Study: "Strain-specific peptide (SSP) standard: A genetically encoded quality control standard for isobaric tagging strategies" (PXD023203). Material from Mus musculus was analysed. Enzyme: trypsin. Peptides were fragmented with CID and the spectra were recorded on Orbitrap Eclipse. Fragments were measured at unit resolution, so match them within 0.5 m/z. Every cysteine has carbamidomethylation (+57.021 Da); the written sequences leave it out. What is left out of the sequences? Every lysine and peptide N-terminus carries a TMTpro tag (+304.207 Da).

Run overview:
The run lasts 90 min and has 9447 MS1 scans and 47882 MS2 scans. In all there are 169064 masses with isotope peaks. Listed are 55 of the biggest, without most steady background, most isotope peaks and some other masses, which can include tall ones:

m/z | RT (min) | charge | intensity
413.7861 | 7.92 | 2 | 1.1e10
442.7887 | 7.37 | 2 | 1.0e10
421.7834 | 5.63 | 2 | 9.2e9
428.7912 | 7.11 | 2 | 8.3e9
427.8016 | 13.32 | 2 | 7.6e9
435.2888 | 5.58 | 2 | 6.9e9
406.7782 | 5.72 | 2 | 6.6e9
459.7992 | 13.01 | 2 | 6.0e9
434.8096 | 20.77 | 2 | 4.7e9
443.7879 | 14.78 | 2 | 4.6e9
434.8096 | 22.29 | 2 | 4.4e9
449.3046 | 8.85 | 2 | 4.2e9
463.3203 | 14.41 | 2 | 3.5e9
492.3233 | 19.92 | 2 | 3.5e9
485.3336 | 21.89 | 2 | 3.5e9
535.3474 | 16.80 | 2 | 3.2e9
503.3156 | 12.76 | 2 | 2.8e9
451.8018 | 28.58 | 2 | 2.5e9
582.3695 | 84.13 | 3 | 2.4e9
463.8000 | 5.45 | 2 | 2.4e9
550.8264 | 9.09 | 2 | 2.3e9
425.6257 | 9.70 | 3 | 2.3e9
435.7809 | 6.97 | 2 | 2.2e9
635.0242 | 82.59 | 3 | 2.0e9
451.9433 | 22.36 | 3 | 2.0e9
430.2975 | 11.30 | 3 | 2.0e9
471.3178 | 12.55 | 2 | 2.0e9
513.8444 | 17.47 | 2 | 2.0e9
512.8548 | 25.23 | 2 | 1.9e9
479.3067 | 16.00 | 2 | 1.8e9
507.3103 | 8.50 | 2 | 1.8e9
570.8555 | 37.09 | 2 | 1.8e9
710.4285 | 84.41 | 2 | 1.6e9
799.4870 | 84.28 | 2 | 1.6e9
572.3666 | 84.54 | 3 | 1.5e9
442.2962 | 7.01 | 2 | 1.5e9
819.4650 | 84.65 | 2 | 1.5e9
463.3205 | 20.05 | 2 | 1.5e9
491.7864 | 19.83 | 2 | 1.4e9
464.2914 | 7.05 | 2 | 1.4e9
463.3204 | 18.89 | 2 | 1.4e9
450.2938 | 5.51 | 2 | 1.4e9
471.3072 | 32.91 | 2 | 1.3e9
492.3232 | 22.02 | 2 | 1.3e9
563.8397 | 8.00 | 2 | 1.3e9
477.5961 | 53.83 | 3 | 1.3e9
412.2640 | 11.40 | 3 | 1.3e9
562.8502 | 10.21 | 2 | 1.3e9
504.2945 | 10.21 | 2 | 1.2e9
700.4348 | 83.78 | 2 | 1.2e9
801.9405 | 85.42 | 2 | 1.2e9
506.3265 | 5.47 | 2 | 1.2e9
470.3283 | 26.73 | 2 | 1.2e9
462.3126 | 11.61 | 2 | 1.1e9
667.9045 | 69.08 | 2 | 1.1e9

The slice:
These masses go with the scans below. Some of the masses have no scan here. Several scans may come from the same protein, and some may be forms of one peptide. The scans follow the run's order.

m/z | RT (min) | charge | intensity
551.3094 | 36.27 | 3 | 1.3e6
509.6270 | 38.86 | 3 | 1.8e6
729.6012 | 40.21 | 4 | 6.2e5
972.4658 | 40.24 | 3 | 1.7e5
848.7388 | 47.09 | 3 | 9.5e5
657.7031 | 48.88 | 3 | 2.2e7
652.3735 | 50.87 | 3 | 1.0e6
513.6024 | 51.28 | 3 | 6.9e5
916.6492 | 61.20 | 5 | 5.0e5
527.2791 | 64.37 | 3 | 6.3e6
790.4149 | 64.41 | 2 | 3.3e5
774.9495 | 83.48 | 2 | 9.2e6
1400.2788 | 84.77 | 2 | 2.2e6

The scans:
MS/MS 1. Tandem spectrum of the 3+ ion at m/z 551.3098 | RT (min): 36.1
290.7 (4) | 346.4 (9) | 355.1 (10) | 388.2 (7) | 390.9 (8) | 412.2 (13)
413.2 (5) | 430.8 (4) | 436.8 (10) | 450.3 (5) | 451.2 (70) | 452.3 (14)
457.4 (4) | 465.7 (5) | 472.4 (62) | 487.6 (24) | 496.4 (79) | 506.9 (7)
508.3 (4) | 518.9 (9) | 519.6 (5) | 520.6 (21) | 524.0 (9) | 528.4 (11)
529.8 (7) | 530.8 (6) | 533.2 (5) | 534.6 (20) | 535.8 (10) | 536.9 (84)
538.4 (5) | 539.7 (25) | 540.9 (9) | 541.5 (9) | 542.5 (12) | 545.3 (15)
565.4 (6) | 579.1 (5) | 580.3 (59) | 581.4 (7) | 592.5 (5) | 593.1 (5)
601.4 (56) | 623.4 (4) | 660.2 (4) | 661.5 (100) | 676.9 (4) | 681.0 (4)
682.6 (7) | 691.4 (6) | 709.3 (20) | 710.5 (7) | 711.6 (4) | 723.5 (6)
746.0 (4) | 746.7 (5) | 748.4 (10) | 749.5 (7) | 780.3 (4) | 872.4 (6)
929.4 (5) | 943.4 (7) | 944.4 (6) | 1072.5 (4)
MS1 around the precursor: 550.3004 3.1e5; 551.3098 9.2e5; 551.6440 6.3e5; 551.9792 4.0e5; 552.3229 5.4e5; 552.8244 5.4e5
Fragment annotation: 451.2 [y1], 580.3 [y2], 709.3 [y3], 355.1 [y3++], 780.3 [y4], 390.9 [y4++], 496.4 [y6++], 661.5 [b3], 872.4 [b5], 436.8 [b5++], 943.4 [b6], 472.4 [b6++], 1072.5 [b7], 536.9 [b7++], 601.4 [b8++], 545.3 [prec-H2O+++], 452.3 [y1 isotope], 581.4 [y2 isotope], 710.5 [y3 isotope], 944.4 [b6 isotope]
Proposed peptide: QDLPNAEEK (98%)

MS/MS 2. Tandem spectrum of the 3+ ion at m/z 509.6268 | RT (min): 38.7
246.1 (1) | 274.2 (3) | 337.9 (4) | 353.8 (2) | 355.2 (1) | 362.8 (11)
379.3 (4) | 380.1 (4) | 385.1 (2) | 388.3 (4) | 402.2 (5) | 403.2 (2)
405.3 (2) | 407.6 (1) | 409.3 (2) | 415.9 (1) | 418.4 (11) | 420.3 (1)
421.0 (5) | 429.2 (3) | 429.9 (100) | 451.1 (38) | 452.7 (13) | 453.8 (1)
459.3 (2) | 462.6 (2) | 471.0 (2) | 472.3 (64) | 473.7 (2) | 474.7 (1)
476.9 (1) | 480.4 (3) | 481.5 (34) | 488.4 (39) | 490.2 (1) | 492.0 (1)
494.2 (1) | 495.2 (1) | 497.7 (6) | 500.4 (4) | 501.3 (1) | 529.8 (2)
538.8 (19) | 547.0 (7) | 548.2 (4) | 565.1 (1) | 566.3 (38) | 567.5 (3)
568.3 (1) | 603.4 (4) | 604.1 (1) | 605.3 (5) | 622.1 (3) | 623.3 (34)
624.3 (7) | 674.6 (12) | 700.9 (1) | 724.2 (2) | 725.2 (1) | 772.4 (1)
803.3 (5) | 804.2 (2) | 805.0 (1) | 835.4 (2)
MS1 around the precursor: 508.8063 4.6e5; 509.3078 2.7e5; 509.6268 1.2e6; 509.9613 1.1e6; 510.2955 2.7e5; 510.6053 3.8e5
Fragment annotation: 451.1 [y1], 566.3 [y2], 623.3 [y3], 362.8 [y4++], 603.4 [b4], 674.6 [b5], 803.3 [b6], 402.2 [b6++], 452.7 [b7++], 481.5 [b8++], 605.3 [y3-H2O], 418.4 [y5-H2O++], 405.3 [a2], 472.3 [b8-H2O++ or b3-H2O], 538.8 [b9++ or y8-H2O++], 624.3 [y3 isotope], 804.2 [b6 isotope]
Proposed peptide: AGGLAT(fo)TGDK (90%)

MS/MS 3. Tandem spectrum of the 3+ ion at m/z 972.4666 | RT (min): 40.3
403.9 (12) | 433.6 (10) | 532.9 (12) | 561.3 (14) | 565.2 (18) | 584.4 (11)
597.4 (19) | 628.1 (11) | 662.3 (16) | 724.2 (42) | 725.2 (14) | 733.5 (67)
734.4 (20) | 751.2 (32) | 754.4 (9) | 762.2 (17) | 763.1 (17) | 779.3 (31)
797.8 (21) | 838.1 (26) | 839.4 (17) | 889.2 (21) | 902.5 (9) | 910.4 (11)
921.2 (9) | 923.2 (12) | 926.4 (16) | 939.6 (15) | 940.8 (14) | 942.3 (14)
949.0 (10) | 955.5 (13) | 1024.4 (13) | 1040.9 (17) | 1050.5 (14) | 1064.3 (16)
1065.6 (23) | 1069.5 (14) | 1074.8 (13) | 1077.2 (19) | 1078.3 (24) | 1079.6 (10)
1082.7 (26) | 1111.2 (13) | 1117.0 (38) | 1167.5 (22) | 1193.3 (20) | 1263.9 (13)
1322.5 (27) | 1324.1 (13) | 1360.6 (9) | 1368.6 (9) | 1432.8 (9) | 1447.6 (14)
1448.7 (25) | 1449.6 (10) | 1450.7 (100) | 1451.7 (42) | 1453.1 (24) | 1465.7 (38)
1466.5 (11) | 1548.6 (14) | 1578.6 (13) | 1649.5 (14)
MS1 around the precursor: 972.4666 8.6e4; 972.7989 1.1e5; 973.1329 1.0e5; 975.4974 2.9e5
Fragment annotation: 565.2 [y2], 751.2 [y4], 838.1 [y5], 1368.6 [y10], 1465.7 [y11], 733.5 [y11++], 926.4 [y14++], 1077.2 [y17++], 762.2 [b4], 1064.3 [b7], 1193.3 [b8], 1322.5 [b9], 1450.7 [b10], 889.2 [b13++], 1082.7 [b17++], 724.2 [y11-H2O++], 1451.7 [b10 isotope], 1466.5 [y11 isotope]
Proposed peptide: EQSICAAEEQPTEDGQSDANK (90%)

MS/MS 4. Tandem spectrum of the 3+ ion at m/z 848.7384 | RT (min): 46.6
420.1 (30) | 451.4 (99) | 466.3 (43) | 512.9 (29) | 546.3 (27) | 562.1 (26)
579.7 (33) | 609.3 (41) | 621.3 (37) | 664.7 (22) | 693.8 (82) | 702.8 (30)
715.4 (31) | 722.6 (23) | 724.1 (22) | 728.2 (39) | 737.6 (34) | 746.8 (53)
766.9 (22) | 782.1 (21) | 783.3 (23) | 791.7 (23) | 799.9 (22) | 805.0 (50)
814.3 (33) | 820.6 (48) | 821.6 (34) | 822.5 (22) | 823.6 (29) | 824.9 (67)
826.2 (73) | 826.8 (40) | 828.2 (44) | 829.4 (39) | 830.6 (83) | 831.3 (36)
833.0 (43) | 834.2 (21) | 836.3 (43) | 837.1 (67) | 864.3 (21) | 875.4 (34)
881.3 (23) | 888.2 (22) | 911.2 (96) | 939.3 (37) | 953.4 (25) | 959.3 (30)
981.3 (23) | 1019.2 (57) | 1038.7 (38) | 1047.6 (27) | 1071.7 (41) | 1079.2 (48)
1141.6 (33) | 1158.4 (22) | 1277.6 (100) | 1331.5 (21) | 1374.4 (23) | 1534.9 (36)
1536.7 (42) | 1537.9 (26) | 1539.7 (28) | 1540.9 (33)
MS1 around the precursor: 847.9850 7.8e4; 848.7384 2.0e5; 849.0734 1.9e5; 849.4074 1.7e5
Fragment annotation: 451.4 [y1], 609.3 [y3], 939.3 [y6], 1141.6 [y8], 693.8 [y11++], 737.6 [y12++], 875.4 [y14++], 953.4 [y16++], 1071.7 [b7], 1158.4 [b8], 702.8 [b11++], 911.2 [b15++], 1019.2 [b17++], 1047.6 [b18++], 1038.7 [b18-H2O++]
Proposed peptide: SCSGVEFSTSGSS(fo)NTDTGK (30%) / SCSGVEFSTSGS(fo)SNTDTGK (30%) / SCSGVEFSTSGSSNT(fo)DTGK (10%) / SCSGVEFSTS(fo)GSSNTDTGK (10%)
The peaks do not settle the modification site.

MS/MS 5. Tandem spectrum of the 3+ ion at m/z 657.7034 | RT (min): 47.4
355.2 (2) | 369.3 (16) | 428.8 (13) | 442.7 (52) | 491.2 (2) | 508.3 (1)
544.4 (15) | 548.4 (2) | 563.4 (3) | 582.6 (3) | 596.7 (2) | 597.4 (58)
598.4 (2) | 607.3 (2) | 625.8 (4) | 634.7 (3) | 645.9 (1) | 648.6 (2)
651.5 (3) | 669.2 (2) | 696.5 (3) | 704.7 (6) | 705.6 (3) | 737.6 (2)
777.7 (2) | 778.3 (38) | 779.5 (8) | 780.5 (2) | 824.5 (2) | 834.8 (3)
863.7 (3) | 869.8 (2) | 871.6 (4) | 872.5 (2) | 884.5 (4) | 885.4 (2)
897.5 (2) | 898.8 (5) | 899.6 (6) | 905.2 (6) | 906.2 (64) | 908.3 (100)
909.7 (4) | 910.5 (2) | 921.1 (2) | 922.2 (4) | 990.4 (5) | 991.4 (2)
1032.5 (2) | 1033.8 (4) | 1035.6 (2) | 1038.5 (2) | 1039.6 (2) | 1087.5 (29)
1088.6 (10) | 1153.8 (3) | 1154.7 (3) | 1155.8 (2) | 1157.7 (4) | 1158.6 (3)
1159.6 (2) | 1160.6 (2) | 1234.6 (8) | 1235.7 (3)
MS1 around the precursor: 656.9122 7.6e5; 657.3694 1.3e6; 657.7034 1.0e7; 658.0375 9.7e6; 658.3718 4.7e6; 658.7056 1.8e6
Fragment annotation: 563.4 [y5], 778.3 [y8], 990.4 [y10], 1087.5 [y11], 544.4 [y11++], 1234.6 [y12], 369.3 [b1++], 884.5 [b2], 442.7 [b2++], 491.2 [b3++], 597.4 [b5++], 625.8 [b6++], 863.7 [b11++], 779.5 [y8 isotope], 885.4 [b2 isotope], 991.4 [y10 isotope], 1088.6 [y11 isotope], 1235.7 [y12 isotope]
Proposed peptide: KFPPDGSAPYGAR (99%)

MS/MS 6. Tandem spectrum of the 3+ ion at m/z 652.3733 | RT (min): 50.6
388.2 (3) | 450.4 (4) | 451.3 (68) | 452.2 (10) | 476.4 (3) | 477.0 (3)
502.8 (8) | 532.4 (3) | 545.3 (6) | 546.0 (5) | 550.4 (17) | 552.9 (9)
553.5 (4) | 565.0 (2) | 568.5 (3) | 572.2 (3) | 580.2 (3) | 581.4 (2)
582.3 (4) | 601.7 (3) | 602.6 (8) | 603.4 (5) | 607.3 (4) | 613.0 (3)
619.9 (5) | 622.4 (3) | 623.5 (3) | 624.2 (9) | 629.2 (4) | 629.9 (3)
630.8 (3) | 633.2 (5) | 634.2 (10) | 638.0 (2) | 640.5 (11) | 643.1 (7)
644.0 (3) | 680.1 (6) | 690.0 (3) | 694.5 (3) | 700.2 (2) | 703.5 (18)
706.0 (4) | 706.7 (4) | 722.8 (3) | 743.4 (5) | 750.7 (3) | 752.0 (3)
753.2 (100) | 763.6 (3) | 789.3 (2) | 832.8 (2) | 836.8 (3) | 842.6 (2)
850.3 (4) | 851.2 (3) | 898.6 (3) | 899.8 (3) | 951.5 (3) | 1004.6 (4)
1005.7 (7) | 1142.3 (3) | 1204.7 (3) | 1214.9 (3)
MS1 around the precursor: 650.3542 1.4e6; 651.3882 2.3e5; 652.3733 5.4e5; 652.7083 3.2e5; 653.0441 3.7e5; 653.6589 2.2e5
Fragment annotation: 451.3 [y1], 550.4 [y2], 951.5 [y6], 1004.6 [b8], 502.8 [b8++], 703.5 [b12++], 753.2 [b13++], 452.2 [y1 isotope]
Proposed peptide: GIAGSTNVTGDQVK (99%)

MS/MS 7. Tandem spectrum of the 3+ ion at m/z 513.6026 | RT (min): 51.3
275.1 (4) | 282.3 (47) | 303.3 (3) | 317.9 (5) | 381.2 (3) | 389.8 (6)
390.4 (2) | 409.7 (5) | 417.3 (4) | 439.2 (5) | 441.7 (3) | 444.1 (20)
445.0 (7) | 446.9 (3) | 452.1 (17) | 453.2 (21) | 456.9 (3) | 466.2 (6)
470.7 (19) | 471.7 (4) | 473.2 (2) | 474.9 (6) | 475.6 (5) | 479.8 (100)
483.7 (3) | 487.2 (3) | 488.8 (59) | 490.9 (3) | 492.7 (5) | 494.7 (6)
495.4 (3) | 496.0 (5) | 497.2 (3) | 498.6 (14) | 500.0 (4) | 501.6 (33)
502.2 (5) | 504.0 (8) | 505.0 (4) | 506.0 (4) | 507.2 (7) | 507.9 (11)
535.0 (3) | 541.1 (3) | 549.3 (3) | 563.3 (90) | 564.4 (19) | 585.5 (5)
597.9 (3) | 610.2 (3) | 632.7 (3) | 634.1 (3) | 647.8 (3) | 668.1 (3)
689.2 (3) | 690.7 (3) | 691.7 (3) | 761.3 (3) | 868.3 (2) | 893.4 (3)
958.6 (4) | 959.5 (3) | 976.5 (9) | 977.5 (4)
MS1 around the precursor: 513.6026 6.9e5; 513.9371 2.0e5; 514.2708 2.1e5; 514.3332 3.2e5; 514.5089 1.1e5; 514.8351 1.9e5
Fragment annotation: 466.2 [y4], 563.3 [y5], 282.3 [y5++], 389.8 [y8++], 893.4 [y9], 452.1 [b1], 549.3 [b2], 453.2 [b6++], 976.5 [b7], 488.8 [b7++], 444.1 [b6-H2O++], 479.8 [b7-H2O++], 507.9 [prec-H2O+++], 564.4 [y5 isotope], 977.5 [b7 isotope]
Proposed peptide: FPPDGSAPYGAR (99%)

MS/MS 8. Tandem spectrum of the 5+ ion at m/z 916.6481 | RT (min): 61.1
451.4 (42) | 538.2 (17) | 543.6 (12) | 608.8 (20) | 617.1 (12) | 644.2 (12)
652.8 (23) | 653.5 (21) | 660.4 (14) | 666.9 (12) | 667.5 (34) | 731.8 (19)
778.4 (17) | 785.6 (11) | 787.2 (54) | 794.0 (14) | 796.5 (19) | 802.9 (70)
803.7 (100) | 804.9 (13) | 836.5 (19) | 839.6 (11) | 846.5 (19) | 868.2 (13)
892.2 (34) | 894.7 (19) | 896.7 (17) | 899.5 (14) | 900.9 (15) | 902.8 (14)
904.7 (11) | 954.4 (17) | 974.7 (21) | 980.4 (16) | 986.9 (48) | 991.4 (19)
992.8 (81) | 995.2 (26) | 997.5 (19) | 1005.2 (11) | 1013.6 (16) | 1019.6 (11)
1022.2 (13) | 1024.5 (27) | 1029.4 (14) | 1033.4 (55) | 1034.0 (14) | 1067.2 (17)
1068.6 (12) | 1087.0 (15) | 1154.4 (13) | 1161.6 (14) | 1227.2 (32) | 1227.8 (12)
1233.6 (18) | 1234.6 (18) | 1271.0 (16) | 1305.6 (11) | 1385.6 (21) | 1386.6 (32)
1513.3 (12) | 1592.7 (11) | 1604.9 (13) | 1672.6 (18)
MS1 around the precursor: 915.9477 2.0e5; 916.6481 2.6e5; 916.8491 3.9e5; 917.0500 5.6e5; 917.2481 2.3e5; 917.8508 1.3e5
Fragment annotation: 451.4 [y1], 538.2 [y2], 667.5 [y3], 796.5 [y4], 1604.9 [y12], 802.9 [y12++], 846.5 [y13++], 1068.6 [y17++], 660.4 [b3], 1233.6 [b8], 1234.6 [b8 isotope]
Proposed peptide: NIQQDNSEAGTQPQVQTDGQQTSQSPPSPELTSEESK (90%)

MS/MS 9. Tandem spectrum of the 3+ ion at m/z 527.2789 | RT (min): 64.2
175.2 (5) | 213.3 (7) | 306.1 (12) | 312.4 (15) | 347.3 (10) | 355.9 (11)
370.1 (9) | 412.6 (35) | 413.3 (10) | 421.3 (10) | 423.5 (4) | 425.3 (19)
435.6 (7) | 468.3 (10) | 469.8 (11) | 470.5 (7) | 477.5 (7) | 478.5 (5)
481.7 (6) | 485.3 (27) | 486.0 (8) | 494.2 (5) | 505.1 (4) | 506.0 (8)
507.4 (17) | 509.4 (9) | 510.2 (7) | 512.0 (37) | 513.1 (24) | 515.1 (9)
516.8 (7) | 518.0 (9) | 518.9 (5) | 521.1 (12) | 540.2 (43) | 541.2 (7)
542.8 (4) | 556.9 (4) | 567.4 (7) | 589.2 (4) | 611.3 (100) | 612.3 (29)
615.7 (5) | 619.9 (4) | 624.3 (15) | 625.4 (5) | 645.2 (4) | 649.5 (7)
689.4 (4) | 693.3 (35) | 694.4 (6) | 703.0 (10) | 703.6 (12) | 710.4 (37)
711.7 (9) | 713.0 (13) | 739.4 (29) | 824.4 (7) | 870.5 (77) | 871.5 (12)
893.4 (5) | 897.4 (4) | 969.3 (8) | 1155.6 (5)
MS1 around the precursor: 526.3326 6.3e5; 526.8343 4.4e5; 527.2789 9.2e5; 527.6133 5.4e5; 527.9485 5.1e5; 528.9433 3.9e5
Fragment annotation: 175.2 [y1], 425.3 [y3], 213.3 [y3++], 540.2 [y4], 611.3 [y5], 306.1 [y5++], 710.4 [y6], 355.9 [y6++], 421.3 [y7++], 507.4 [y9++], 556.9 [y10++], 468.3 [b1], 567.4 [b2], 624.3 [b3], 739.4 [b4], 870.5 [b5], 435.6 [b5++], 485.3 [b6++], 521.1 [b7++], 1155.6 [b8], 703.6 [b10++], 693.3 [y6-NH3], 824.4 [y7-NH3], 469.8 [y8-H2O++], 512.0 [b7-H2O++], 541.2 [y4 isotope], 612.3 [y5 isotope], 625.4 [b3 isotope], 871.5 [b5 isotope]
Proposed peptide: YVGS(fo)MVADIHR (90%)

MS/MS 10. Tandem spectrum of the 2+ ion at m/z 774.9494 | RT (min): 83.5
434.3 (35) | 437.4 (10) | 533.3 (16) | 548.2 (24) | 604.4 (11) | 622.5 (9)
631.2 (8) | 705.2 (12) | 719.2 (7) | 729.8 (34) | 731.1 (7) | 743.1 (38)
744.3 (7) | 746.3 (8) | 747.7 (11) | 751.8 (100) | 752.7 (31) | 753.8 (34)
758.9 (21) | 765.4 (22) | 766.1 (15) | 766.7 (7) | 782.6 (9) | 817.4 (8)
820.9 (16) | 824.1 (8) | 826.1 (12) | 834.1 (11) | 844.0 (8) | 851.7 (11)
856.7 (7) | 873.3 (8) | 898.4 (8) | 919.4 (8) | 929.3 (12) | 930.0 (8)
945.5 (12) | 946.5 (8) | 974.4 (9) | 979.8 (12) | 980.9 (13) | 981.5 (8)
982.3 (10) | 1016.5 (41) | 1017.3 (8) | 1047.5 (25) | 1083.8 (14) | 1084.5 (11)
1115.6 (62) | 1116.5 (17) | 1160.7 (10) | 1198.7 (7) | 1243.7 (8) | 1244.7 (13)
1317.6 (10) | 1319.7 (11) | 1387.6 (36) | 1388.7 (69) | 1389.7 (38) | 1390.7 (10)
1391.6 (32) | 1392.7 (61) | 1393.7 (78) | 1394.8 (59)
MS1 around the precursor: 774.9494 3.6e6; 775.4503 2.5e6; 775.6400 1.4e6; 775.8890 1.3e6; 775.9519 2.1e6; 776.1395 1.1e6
Fragment annotation: 945.5 [y8], 1016.5 [y9], 1115.6 [y10], 434.3 [b1], 533.3 [b2], 604.4 [b3], 705.2 [b4], 919.4 [b6], 1047.5 [b7], 1160.7 [b8], 1243.7 [b9-H2O], 1244.7 [b9-NH3], 766.1 [prec-H2O++], 946.5 [y8 isotope], 1116.5 [y10 isotope]
Proposed peptide: EVATS(fo)VQLTLR (85%) / EVAT(fo)SVQLTLR (5%)
The peaks do not settle the modification site.

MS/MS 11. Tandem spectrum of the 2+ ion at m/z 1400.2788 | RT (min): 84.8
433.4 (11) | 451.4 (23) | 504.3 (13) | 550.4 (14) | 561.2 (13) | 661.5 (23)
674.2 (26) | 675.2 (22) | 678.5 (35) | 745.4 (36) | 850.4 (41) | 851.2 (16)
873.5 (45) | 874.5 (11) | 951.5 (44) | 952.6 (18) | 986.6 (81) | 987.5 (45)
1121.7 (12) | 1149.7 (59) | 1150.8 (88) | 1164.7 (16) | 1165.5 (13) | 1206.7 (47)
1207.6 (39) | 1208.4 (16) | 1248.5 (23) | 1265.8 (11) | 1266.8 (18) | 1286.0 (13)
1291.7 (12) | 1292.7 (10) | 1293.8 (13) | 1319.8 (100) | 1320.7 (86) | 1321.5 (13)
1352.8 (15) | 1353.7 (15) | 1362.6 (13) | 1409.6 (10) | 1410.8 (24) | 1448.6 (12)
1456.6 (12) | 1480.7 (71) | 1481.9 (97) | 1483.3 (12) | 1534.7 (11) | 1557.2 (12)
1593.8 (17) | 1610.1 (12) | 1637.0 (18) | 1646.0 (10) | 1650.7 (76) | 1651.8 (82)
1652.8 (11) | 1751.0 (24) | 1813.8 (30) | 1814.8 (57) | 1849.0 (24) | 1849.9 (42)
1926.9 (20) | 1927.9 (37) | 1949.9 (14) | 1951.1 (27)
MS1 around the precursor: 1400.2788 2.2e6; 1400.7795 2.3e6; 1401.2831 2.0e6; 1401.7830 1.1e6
Relative to scan 6, the neutral mass is about 844.44 Da heavier. Recurring here: that scan's y1, y2 and y6. Moved by the same mass: that scan's b8 to 1849.0 (b16 here).
Fragment annotation: 451.4 [y1], 550.4 [y2], 678.5 [y3], 850.4 [y5], 951.5 [y6], 1164.7 [y8], 1265.8 [y9], 1352.8 [y10], 1409.6 [y11], 1480.7 [y12], 1593.8 [y13], 1650.7 [y14], 1813.8 [y15], 1926.9 [y16], 504.3 [b2], 561.2 [b3], 745.4 [b5], 873.5 [b6], 986.6 [b7], 1149.7 [b8], 1206.7 [b9], 1319.8 [b10], 1534.7 [b13], 1849.0 [b16], 1949.9 [b17], 661.5 [y3-NH3], 1121.7 [a8], 1291.7 [a10], 433.4 [b1 or y1-H2O], 874.5 [b6 isotope], 952.6 [y6 isotope], 987.5 [b7 isotope], 1165.5 [y8 isotope], 1207.6 [b9 isotope], 1320.7 [b10 isotope], 1353.7 [y10 isotope], 1651.8 [y14 isotope]
Proposed peptide: QAGIAQLYGIAGSTNVTGDQVK (99%)

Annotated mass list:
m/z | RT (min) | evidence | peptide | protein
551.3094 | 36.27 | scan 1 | QDLPNAEEK | Hsph1
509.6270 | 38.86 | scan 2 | AGGLAT(fo)TGDK | Fbp1
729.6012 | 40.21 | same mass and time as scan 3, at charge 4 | EQSICAAEEQPTEDGQSDANK | Sec63
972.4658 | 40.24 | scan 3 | EQSICAAEEQPTEDGQSDANK | Sec63
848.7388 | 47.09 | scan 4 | SCSGVEFSTSGSS(fo)NTDTGK (only a guess) | Vdac2, if the peptide is right
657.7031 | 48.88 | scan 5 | KFPPDGSAPYGAR | Fbp1
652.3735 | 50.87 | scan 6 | GIAGSTNVTGDQVK | Fbp1
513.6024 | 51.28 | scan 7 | FPPDGSAPYGAR | Fbp1
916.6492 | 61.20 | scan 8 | NIQQDNSEAGTQPQVQTDGQQTSQSPPSPELTSEESK | Hsph1
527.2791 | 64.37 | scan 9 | YVGS(fo)MVADIHR | Fbp1
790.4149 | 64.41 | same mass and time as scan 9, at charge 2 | YVGS(fo)MVADIHR | Fbp1
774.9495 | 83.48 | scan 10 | EVATS(fo)VQLTLR (site uncertain) | Uox
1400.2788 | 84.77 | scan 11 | QAGIAQLYGIAGSTNVTGDQVK | Fbp1

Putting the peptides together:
- Scans 1 and 8: 2 peptides of Heat shock protein 105 kDa (Hsph1, Q61699). These scans cover residues 186-194 and 531-567 of its 858 residues.
- Scans 2, 5, 6, 7, 9 and 11: 6 peptides of Fructose-1,6-bisphosphatase 1 (Fbp1, Q9QXD6). These scans cover residues 51-72, 232-255 and 292-301 of its 338 residues.